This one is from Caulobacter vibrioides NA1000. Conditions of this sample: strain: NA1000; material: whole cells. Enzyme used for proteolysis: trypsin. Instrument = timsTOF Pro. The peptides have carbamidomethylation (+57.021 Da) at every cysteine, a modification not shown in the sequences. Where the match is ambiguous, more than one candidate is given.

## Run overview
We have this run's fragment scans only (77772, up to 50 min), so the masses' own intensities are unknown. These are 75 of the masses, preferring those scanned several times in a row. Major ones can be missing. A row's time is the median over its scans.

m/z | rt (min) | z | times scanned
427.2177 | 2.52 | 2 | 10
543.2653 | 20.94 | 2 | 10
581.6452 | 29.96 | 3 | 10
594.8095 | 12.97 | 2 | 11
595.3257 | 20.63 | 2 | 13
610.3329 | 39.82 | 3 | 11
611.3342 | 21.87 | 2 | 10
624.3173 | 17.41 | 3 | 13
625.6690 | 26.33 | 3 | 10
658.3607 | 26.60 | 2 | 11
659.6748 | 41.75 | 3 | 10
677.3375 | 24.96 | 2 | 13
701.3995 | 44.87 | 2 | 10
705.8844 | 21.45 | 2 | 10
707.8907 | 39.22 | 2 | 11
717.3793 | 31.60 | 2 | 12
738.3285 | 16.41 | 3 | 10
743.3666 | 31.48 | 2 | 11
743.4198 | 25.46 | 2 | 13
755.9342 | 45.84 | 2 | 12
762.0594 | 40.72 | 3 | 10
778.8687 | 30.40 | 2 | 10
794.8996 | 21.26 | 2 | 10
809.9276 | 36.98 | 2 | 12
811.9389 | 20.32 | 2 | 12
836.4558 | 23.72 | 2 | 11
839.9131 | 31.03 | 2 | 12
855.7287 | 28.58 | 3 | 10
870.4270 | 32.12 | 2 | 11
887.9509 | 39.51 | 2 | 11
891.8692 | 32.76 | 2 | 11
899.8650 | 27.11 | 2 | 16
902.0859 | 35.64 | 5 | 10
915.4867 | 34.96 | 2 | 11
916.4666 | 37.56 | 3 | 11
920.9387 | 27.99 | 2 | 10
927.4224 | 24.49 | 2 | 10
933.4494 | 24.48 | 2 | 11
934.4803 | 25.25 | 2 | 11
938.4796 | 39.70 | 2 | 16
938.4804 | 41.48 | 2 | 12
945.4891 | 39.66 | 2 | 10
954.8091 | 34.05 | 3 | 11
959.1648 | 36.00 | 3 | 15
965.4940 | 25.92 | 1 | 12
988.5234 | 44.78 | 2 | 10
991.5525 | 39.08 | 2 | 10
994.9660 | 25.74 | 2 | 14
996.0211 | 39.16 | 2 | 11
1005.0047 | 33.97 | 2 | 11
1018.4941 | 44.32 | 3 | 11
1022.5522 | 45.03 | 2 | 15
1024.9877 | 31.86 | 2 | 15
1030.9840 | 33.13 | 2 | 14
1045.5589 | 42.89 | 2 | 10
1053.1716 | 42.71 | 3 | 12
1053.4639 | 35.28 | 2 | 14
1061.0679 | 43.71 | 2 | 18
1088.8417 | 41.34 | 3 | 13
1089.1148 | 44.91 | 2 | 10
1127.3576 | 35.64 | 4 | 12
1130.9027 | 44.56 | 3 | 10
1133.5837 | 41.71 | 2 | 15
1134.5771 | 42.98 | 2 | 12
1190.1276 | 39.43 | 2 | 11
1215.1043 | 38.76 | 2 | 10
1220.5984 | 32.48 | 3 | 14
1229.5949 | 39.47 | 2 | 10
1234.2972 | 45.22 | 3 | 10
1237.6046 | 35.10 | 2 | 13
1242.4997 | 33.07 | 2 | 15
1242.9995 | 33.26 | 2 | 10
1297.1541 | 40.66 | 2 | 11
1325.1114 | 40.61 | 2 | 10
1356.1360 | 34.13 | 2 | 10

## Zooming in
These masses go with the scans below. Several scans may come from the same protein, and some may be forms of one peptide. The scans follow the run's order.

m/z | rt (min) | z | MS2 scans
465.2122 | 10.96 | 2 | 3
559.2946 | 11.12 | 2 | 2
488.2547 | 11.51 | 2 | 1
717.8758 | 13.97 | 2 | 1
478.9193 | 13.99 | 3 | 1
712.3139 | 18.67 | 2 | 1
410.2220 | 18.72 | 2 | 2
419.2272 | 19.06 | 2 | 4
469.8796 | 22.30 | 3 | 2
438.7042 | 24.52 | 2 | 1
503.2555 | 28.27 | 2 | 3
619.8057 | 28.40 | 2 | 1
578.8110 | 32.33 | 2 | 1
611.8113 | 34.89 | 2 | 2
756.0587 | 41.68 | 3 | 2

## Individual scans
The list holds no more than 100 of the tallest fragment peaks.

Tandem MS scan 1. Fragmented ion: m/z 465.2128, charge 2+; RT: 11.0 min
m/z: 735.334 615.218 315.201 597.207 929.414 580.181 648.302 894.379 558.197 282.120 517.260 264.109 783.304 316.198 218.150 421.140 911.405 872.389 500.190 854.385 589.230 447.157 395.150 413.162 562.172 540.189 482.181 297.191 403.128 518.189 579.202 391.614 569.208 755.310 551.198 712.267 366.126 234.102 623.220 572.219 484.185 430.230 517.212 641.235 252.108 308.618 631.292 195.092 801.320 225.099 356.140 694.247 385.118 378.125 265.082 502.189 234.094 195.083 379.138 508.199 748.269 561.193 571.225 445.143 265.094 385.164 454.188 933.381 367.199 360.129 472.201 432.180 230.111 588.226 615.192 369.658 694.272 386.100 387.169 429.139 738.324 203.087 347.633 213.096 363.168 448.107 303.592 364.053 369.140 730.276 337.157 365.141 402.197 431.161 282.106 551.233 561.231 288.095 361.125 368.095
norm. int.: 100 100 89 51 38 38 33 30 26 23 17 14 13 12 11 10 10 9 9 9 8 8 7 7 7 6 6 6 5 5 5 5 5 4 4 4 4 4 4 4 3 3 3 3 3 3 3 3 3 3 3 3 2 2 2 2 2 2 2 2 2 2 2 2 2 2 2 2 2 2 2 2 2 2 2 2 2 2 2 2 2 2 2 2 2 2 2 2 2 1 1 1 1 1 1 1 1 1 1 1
Peptide call: GHSMSDPAK
Confidence: high, 99%
Source protein: Pyruvate dehydrogenase E1 component subunit alpha (pdhA, A0A0H3C8U6)
Interpreted peaks: {"y2": 218.150, "internal-HS": 225.099, "b3-H2O": 264.109, "b3": 282.120, "y3-H2O": 297.191, "y3": 315.201, "b7-H2O++": 347.633, "internal-HSM": 356.140, "a4": 385.164, "b4-H2O": 395.150, "b4": 413.162, "internal-SMSD": 421.140, "y4": 430.230, "internal-MSDP": 431.161, "b5-H2O": 482.181, "b5": 500.190, "y5": 517.260, "b6-H2O": 597.207, "b6": 615.218, "y6": 648.302, "b7": 712.267, "y7": 735.334, "a8": 755.310, "b8": 783.304, "y8-H2O": 854.385, "y8": 872.389, "precursor": 929.414}

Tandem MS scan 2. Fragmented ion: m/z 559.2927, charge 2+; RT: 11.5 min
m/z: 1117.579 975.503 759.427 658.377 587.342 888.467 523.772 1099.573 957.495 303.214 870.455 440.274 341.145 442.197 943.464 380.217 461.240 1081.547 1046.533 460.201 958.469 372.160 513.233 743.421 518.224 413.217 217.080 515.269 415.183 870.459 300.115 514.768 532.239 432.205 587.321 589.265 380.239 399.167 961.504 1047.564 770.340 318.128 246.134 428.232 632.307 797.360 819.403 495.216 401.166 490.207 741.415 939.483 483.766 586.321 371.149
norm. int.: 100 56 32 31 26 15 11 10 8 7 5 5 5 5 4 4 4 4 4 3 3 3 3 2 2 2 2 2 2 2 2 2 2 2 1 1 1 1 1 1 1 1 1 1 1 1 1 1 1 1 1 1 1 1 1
Peptide call: AASETAFHKR
Confidence: high, 99%
Source protein: Pyruvate dehydrogenase E1 component subunit alpha (pdhA, A0A0H3C8U6)
Interpreted peaks: {"internal-SE": 217.080, "y2": 303.214, "internal-SET": 318.128, "b4-H2O": 341.145, "y6++": 380.217, "y3": 440.274, "b5-H2O": 442.197, "b5": 460.201, "b6-H2O": 513.233, "y9-H2O++": 514.768, "y9-H2O++ isotope": 515.269, "y9++": 523.772, "y4": 587.342, "y5": 658.377, "y6-H2O": 741.415, "y6": 759.427, "b8-H2O": 797.360, "y7-H2O": 870.459, "y7": 888.467, "b9": 943.464, "y8-H2O": 957.495, "y8-NH3": 958.469, "y8": 975.503, "y9": 1046.533, "precursor": 1117.579}

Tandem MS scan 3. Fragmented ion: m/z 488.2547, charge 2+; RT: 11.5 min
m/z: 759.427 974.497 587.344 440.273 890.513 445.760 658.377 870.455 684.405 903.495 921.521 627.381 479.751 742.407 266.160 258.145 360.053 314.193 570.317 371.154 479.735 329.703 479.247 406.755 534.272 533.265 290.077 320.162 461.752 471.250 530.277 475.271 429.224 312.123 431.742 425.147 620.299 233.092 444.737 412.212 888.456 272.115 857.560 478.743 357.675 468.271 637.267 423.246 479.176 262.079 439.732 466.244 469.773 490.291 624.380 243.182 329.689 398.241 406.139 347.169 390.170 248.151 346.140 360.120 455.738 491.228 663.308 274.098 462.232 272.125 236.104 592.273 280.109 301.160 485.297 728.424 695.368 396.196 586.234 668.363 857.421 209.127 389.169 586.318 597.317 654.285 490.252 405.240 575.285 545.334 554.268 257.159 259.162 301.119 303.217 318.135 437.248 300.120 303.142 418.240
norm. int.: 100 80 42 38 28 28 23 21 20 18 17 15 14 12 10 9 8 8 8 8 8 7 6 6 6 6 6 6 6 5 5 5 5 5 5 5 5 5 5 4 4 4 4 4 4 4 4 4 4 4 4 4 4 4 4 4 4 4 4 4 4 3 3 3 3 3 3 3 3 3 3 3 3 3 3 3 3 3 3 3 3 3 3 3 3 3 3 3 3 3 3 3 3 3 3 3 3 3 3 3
Relative to scan 2, the neutral mass is about 142.08 Da lighter. Recurring here: that scan's y2, y3, y4, y5, y6 and y7.
Peptide call: SETAFHKR
Confidence: high, 99%
Source protein: Pyruvate dehydrogenase E1 component subunit alpha (pdhA, A0A0H3C8U6)
Interpreted peaks: {"b3-H2O": 300.120, "y2": 303.217, "b3": 318.135, "internal-TAF": 320.162, "y5++": 329.689, "b4-H2O": 371.154, "b4": 389.169, "y3-NH3": 423.246, "y3": 440.273, "y7++": 444.737, "precursor-H2O++": 479.247, "precursor-NH3++": 479.735, "y4-NH3": 570.317, "y4": 587.344, "y5": 658.377, "y6-NH3": 742.407, "y6": 759.427, "y7-H2O": 870.455, "y7": 888.456}

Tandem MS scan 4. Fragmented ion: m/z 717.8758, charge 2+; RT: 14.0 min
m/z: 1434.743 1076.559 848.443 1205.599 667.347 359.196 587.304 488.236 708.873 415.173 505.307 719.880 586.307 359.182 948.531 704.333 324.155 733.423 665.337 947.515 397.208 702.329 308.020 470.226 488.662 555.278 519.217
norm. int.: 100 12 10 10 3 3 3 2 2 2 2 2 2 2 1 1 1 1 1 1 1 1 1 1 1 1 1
Peptide call: TKEEVDEVKTTR
Confidence: high, 99%
Source protein: Pyruvate dehydrogenase E1 component subunit alpha (pdhA, A0A0H3C8U6)
Interpreted peaks: {"b3": 359.196, "b4-H2O": 470.226, "b4": 488.236, "y4": 505.307, "b5": 587.304, "y11++": 667.347, "b6": 702.329, "precursor-H2O++": 708.873, "y6": 733.423, "y7": 848.443, "y8": 947.515, "y9": 1076.559, "y10": 1205.599, "precursor": 1434.743}

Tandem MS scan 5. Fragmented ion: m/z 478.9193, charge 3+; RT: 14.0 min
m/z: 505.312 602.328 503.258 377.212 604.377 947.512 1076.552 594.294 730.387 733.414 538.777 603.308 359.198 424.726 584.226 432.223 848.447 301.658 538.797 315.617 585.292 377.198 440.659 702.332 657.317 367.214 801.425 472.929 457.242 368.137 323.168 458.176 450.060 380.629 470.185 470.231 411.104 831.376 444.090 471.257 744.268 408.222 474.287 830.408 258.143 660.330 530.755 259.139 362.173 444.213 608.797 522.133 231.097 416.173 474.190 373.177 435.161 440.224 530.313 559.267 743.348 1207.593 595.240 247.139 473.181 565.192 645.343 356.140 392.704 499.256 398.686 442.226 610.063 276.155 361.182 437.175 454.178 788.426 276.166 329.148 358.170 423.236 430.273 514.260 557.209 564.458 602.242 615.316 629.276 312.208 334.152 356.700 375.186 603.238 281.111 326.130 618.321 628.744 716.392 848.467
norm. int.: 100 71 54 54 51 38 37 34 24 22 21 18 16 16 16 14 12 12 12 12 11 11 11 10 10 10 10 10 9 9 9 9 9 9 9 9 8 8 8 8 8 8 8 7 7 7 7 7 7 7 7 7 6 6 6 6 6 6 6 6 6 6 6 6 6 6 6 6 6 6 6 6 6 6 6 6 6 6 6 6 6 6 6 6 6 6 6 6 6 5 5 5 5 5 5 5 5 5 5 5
Same neutral mass as scan 4, at another charge and at about the same time. The peaks in common include scan 4's b3, b6, y4, y6, y7, y8 and y9.
Peptide call: TKEEVDEVKTTR
Confidence: high, 99%
Source protein: Pyruvate dehydrogenase E1 component subunit alpha (pdhA, A0A0H3C8U6)
Interpreted peaks: {"internal-KE": 258.143, "y2-NH3": 259.139, "y2": 276.166, "b3": 359.198, "y6++": 367.214, "y3": 377.212, "y7++": 424.726, "b4-H2O": 470.231, "y4": 505.312, "y9++": 538.777, "y10-H2O++": 594.294, "y10++": 603.308, "y5": 604.377, "b6": 702.332, "y6-NH3": 716.392, "y6": 733.414, "b7": 831.376, "y7": 848.447, "y8": 947.512, "y9": 1076.552}

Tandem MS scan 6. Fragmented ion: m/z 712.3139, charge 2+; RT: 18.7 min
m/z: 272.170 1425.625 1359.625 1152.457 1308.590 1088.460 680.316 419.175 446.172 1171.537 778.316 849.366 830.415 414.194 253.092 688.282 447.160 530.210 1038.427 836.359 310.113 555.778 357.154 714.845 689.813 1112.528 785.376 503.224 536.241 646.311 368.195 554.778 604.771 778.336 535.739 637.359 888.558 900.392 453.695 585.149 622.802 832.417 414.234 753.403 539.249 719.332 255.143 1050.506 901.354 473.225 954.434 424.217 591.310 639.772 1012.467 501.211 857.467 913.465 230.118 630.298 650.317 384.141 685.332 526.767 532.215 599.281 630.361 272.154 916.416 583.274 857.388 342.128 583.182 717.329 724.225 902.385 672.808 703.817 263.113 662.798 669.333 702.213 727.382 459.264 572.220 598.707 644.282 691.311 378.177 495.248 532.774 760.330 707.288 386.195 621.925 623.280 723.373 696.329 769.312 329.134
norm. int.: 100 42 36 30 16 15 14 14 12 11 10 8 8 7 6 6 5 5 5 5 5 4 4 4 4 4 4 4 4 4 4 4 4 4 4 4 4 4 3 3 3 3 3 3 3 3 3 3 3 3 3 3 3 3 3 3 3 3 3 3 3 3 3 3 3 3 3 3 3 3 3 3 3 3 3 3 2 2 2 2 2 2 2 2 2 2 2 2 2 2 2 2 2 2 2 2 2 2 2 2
Peptide call: DHGHM(ox)LAAGMDPR
Confidence: high, 99%
Source protein: Pyruvate dehydrogenase E1 component subunit alpha (pdhA, A0A0H3C8U6)
Interpreted peaks: {"b2": 253.092, "y2-NH3": 255.143, "y2": 272.170, "b3": 310.113, "b9++": 453.695, "y4-NH3": 501.211, "b5-CH4SO": 530.210, "precursor-CH4SO++": 680.316, "b6": 707.288, "y7": 717.329, "b7": 778.336, "y8": 830.415, "b8": 849.366, "y10-CH4SO": 1050.506, "b11-CH4SO": 1088.460, "b11": 1152.457, "y11": 1171.537, "y12": 1308.590}

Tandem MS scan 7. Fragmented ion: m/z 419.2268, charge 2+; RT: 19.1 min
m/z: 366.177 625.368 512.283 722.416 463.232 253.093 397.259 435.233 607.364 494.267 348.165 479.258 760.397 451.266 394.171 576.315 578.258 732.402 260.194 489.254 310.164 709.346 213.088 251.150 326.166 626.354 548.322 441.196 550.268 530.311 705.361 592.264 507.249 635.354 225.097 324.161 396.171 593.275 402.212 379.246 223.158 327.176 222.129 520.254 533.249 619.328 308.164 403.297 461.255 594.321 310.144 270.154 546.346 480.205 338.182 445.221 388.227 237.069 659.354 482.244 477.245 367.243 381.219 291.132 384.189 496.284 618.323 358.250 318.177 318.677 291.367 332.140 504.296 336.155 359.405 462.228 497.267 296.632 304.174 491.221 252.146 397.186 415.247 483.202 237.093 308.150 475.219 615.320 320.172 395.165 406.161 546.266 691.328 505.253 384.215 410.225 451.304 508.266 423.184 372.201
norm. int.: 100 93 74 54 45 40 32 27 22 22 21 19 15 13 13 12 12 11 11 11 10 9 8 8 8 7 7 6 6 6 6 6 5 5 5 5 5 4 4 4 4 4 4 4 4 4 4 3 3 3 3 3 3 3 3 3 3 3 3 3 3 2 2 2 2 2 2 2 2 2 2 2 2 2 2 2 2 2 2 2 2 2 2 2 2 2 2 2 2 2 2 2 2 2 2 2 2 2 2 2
Peptide call: DPIDHIK
Confidence: high, 99%
Source protein: Pyruvate dehydrogenase E1 component subunit alpha (pdhA, A0A0H3C8U6)
Interpreted peaks: {"b2": 213.088, "y2": 260.194, "b3-H2O": 308.164, "b3": 326.166, "internal-IDH": 366.177, "y3-H2O": 379.246, "y3": 397.259, "precursor-H2O++": 410.225, "b4-H2O": 423.184, "b4": 441.196, "internal-PIDH": 463.232, "internal-IDHI": 479.258, "y4-H2O": 494.267, "y4": 512.283, "internal-PIDHI": 576.315, "b5": 578.258, "y5-H2O": 607.364, "y5": 625.368, "b6": 691.328, "y6": 722.416}

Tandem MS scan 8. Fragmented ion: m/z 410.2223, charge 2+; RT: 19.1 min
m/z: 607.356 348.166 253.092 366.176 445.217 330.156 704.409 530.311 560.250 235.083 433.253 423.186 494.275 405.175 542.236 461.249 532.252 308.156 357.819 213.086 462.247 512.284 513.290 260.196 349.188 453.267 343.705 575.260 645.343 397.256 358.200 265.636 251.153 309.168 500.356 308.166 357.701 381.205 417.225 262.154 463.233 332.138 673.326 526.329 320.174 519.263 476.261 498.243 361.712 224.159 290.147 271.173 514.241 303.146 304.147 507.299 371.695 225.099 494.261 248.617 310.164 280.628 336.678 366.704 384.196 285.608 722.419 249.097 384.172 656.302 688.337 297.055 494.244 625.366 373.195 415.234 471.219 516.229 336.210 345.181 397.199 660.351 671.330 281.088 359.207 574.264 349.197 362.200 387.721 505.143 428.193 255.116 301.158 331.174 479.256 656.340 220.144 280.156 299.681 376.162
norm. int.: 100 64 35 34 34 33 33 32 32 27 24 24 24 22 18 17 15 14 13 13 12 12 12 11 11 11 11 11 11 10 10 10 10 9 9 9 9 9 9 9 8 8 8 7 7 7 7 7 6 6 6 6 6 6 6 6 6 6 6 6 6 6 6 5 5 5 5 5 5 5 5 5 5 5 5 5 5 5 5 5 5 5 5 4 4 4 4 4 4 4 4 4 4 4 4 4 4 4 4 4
Peptide call: unidentified

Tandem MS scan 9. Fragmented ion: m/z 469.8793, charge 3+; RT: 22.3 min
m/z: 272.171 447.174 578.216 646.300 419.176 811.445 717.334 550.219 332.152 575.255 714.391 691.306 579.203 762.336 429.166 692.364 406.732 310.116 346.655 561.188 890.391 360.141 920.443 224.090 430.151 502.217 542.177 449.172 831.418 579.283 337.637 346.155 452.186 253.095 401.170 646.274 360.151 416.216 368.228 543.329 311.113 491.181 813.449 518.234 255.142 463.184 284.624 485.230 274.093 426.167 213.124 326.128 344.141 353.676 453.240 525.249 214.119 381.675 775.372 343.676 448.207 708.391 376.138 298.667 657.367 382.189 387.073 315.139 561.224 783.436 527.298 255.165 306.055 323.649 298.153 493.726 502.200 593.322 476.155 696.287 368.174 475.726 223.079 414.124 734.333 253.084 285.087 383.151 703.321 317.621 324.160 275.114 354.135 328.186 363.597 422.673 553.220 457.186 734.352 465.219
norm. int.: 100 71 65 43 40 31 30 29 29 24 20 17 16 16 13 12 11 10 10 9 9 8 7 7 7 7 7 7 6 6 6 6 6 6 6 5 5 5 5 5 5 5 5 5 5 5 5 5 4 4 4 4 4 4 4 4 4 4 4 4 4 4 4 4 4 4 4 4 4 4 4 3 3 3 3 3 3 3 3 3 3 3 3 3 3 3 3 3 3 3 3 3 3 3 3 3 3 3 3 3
Compared with scan 6, this peptide measures about 16.00 Da lighter. The peaks in common include that scan's b2, b3, y2 and y7. Moved by the same mass: scan 6's b6 to 691.306, b7 to 762.336.
Peptide call: DHGHMLAAGMDPR
Confidence: high, 99%
Source protein: Pyruvate dehydrogenase E1 component subunit alpha (pdhA, A0A0H3C8U6)
Interpreted peaks: {"b4++": 224.090, "b2": 253.095, "y2-NH3": 255.142, "y2": 272.171, "b3": 310.116, "y6-NH3++": 315.139, "y6++": 323.649, "internal-GHM": 326.128, "b6++": 346.155, "b7++": 381.675, "internal-HML": 382.189, "b4-H2O": 429.166, "b4": 447.174, "b10-H2O++": 502.217, "y4": 518.234, "a5": 550.219, "y5": 575.255, "b5": 578.216, "y6": 646.300, "b6": 691.306, "y7": 717.334, "b7": 762.336, "b9": 890.391}

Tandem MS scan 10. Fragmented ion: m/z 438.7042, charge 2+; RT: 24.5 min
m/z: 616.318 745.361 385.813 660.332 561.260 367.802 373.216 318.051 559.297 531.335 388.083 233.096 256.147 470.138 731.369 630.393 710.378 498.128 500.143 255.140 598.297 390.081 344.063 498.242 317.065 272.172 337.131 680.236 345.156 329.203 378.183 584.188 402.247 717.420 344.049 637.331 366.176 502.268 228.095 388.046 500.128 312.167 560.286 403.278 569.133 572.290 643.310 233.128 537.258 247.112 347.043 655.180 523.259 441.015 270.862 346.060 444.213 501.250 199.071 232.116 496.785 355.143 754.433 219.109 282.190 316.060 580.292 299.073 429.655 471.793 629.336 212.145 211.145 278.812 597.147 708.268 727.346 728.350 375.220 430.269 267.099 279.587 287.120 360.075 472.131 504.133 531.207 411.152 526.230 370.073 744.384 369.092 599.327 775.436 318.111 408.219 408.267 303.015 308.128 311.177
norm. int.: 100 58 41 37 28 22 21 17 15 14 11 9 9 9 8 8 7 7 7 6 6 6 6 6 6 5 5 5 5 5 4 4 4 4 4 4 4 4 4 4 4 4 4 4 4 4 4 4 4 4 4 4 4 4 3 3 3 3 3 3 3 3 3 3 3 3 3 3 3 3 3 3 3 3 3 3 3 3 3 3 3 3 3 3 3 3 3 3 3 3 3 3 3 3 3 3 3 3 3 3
Peptide call: MEGWTPR
Confidence: high, 99%
Source protein: Conserved hypothetical membrane protein (CCNA_01289, A0A0H3C7L4)
Interpreted peaks: {"a2": 233.096, "y2": 272.172, "b3": 318.111, "internal-GWT": 345.156, "y3": 373.216, "y4": 559.297, "y5": 616.318, "y6-H2O": 727.346, "y6": 745.361}

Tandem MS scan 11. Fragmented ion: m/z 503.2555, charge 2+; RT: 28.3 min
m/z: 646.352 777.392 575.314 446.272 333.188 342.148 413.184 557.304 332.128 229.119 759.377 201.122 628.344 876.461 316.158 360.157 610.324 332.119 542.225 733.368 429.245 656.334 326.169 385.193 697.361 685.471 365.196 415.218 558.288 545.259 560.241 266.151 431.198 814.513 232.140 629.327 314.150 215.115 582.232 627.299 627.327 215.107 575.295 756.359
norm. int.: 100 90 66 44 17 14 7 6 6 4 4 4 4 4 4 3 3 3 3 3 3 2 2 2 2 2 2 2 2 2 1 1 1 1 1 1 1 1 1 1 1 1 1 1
Peptide call: EVMAELTGR
Confidence: high, 99%
Source protein: Pyruvate dehydrogenase E1 component subunit alpha (pdhA, A0A0H3C8U6)
Interpreted peaks: {"a2": 201.122, "y2-NH3": 215.115, "b2": 229.119, "y2": 232.140, "y3-NH3": 316.158, "internal-MAE": 332.128, "y3": 333.188, "b3-H2O": 342.148, "b3": 360.157, "b4-H2O": 413.184, "internal-AELT": 415.218, "y4-NH3": 429.245, "b4": 431.198, "y4": 446.272, "b5-H2O": 542.225, "y5-H2O": 557.304, "y5-NH3": 558.288, "b5": 560.241, "y5": 575.314, "y6-H2O": 628.344, "y6-NH3": 629.327, "y6": 646.352, "b7-H2O": 756.359, "y7-H2O": 759.377, "y7": 777.392, "y8": 876.461}

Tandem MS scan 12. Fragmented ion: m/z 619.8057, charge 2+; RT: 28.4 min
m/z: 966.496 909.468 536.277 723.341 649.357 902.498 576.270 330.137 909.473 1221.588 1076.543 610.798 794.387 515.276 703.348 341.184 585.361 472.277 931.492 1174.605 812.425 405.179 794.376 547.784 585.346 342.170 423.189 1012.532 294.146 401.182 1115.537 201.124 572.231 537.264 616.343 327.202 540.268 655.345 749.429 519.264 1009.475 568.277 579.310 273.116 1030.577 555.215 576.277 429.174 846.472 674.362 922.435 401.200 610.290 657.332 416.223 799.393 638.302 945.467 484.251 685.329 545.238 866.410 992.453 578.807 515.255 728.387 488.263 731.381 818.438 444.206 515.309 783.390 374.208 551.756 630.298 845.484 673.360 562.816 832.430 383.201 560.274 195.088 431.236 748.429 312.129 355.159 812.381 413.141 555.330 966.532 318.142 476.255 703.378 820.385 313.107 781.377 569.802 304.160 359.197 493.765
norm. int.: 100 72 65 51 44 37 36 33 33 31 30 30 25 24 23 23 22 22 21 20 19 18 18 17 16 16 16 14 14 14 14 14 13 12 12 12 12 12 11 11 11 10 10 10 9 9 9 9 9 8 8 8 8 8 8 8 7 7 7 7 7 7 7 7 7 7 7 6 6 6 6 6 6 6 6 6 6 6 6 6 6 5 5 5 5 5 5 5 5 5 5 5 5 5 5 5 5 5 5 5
Peptide call: SGQGPYILEM(ox)K
Confidence: high, 99%
Source protein: Pyruvate dehydrogenase E1 component subunit alpha (pdhA, A0A0H3C8U6)
Interpreted peaks: {"b3": 273.116, "y2": 294.146, "b4-H2O": 312.129, "internal-GPY": 318.142, "b4": 330.137, "internal-PYI": 374.208, "y3-H2O": 405.179, "y3": 423.189, "y4-CH4SO": 472.277, "y4": 536.277, "y9++": 547.784, "y5-CH4SO": 585.361, "precursor-H2O++": 610.798, "y5": 649.357, "b7-H2O": 685.329, "b7": 703.348, "b8-NH3": 799.393, "y6": 812.425, "y8-CH4SO": 902.498, "y7": 909.473, "b9": 945.467, "y8": 966.496, "y9-H2O": 1076.543}
Looks chimeric with: DLSGAAFGSAGER, 2+, precursor 619.29. Ions: y2 304.160, b5 444.206, y6 576.270, y7 723.341, y8 794.376, y10 922.435

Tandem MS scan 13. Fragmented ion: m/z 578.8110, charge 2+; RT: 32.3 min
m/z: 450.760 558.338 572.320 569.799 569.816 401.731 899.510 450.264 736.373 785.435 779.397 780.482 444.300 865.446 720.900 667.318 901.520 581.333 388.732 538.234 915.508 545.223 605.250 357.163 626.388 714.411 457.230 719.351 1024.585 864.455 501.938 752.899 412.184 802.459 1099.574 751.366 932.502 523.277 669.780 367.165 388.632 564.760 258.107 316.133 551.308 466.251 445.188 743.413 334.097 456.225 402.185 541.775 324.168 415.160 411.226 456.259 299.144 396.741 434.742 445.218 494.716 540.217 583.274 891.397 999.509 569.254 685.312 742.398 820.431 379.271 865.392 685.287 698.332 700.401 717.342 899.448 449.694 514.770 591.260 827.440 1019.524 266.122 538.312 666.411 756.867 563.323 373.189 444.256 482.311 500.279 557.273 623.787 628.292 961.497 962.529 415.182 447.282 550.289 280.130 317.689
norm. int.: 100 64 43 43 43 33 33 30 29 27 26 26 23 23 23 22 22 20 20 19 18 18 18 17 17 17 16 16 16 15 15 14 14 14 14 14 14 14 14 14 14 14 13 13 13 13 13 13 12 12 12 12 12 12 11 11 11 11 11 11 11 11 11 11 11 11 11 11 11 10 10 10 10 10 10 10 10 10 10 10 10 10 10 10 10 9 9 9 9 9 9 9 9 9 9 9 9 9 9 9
Peptide call: QEPPFNVVAR
Confidence: fairly high, 95%
Source protein: TetR-family transcriptional regulator (CCNA_02969, A0A0H3CDK4)
Interpreted peaks: {"b2": 258.107, "y7++": 401.731, "y4": 444.300, "y8++": 450.264, "y9++": 514.770, "y5": 558.338, "precursor-H2O++": 569.799, "y7-NH3": 785.435, "y7": 802.459, "y8": 899.510}

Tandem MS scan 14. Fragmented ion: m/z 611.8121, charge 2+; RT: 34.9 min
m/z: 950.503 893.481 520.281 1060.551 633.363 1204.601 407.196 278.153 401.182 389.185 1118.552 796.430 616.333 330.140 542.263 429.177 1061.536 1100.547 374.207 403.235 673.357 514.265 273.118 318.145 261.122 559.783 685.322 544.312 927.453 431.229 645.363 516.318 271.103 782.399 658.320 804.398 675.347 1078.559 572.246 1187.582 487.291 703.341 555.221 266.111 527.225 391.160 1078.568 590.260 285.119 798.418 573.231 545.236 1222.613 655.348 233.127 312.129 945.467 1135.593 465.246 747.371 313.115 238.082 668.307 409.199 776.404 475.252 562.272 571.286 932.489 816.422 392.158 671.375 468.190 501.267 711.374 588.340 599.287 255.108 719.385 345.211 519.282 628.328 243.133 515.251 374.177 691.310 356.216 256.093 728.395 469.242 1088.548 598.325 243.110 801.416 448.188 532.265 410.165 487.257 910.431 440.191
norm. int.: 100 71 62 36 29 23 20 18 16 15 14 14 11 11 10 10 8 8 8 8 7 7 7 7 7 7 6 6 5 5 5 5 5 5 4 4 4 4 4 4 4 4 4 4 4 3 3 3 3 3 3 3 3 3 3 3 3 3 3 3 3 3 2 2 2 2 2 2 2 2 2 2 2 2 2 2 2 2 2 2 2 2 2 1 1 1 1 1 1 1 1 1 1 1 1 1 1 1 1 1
Against scan 12, this peptide measures about 15.99 Da lighter. The peaks in common include that scan's b3, b4, b7 and b9. Shifted by that mass: that scan's y2 to 278.153, y3 to 407.196, y4 to 520.281, y5 to 633.363, y6 to 796.430.
Peptide call: SGQGPYILEMK
Confidence: high, 99%
Source protein: Pyruvate dehydrogenase E1 component subunit alpha (pdhA, A0A0H3C8U6)
Interpreted peaks: {"internal-PY-CO": 233.127, "internal-GQG": 243.110, "internal-LE": 243.133, "b3-H2O": 255.108, "b3-NH3": 256.093, "internal-PY": 261.122, "b3": 273.118, "y2": 278.153, "b4-H2O": 312.129, "b4-NH3": 313.115, "internal-GPY": 318.145, "b4": 330.140, "internal-ILE": 356.216, "internal-LEM": 374.177, "internal-PYI": 374.207, "y3-H2O": 389.185, "y3": 407.196, "b5-NH3": 410.165, "internal-GPYI": 431.229, "internal-ILEM": 487.257, "internal-PYIL": 487.291, "internal-YILE": 519.282, "y4": 520.281, "y10-NH3++": 559.783, "b6-H2O": 572.246, "b6-NH3": 573.231, "b6": 590.260, "y5-NH3": 616.333, "y5": 633.363, "a7": 675.347, "b7": 703.341, "internal-PYILEM": 747.371, "y6": 796.430, "b8-H2O": 798.418, "b8": 816.422, "y7": 893.481, "b9-H2O": 927.453, "y8-H2O": 932.489, "b9": 945.467, "y8": 950.503, "y9-H2O": 1060.551, "y9-NH3": 1061.536, "y9": 1078.559, "y10-NH3": 1118.552, "y10": 1135.593, "precursor": 1222.613}

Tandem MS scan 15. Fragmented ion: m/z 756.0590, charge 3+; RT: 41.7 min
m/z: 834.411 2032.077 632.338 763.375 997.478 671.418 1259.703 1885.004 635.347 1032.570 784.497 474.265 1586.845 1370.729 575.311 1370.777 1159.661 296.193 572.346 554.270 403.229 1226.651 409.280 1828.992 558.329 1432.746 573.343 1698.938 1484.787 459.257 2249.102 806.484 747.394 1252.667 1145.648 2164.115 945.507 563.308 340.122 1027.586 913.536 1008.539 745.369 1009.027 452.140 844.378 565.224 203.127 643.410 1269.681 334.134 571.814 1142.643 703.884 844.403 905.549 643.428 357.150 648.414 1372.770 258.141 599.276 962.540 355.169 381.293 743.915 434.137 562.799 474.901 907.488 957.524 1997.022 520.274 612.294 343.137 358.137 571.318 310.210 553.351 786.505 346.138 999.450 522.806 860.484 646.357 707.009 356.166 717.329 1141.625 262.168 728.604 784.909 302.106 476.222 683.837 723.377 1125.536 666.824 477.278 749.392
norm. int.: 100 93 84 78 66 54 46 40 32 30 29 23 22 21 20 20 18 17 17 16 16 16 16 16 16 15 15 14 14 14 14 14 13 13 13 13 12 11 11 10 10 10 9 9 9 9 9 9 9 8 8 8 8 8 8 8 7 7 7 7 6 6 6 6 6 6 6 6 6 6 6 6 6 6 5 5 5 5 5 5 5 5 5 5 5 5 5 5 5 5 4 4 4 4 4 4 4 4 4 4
Peptide call: LPVVYVIENNQYAMGTAVER
Confidence: high, 99%
Source protein: Pyruvate dehydrogenase E1 component subunit alpha (pdhA, A0A0H3C8U6)
Interpreted peaks: {"b3": 310.210, "internal-ENN-H2O": 340.122, "internal-NNQ": 357.150, "internal-ENN": 358.137, "y3": 403.229, "b4": 409.280, "internal-PVVY": 459.257, "y4": 474.265, "y10-H2O++": 554.270, "internal-PVVYV": 558.329, "b5": 572.346, "y5": 575.311, "y6": 632.338, "b6": 671.418, "y7-H2O": 745.369, "y7": 763.375, "b7": 784.497, "y8": 834.411, "b8": 913.536, "y9": 997.478, "b9": 1027.586, "y10": 1125.536, "b10": 1141.625, "b11-NH3": 1252.667, "b11": 1269.681, "b12": 1432.746}
Looks chimeric with: VMFGEITNPQLATITDLDKR, 3+, precursor 754.73. Ions: y6 747.394, y7 860.484, y9 1032.570, y10 1145.648, y15 1698.938, y17 1885.004, y18 2032.077

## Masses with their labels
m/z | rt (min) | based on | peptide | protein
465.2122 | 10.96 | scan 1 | GHSMSDPAK | pdhA
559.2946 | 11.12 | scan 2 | AASETAFHKR | pdhA
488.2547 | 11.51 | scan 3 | SETAFHKR | pdhA
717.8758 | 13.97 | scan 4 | TKEEVDEVKTTR | pdhA
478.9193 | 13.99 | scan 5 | TKEEVDEVKTTR | pdhA
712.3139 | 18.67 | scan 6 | DHGHM(ox)LAAGMDPR | pdhA
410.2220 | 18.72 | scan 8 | unknown | -
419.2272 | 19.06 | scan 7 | DPIDHIK | pdhA
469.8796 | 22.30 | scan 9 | DHGHMLAAGMDPR | pdhA
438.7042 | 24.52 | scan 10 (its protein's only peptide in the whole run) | MEGWTPR | Conserved hypothetical membrane protein (A0A0H3C7L4) (rests on one peptide)
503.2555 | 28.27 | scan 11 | EVMAELTGR | pdhA
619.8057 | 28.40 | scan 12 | SGQGPYILEM(ox)K | pdhA
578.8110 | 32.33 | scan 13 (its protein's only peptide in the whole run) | QEPPFNVVAR | TetR-family transcriptional regulator (A0A0H3CDK4) (rests on one peptide)
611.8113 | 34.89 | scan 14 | SGQGPYILEMK | pdhA
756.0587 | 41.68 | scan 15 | LPVVYVIENNQYAMGTAVER | pdhA

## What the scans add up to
- Scans 1, 2, 3, 4, 5, 6, 7, 9, 11, 12, 14 and 15: 9 peptides of Pyruvate dehydrogenase E1 component subunit alpha (pdhA, A0A0H3C8U6). These scans cover residues 87-108, 185-214, 246-256, 262-270 and 273-291 of its 343 residues.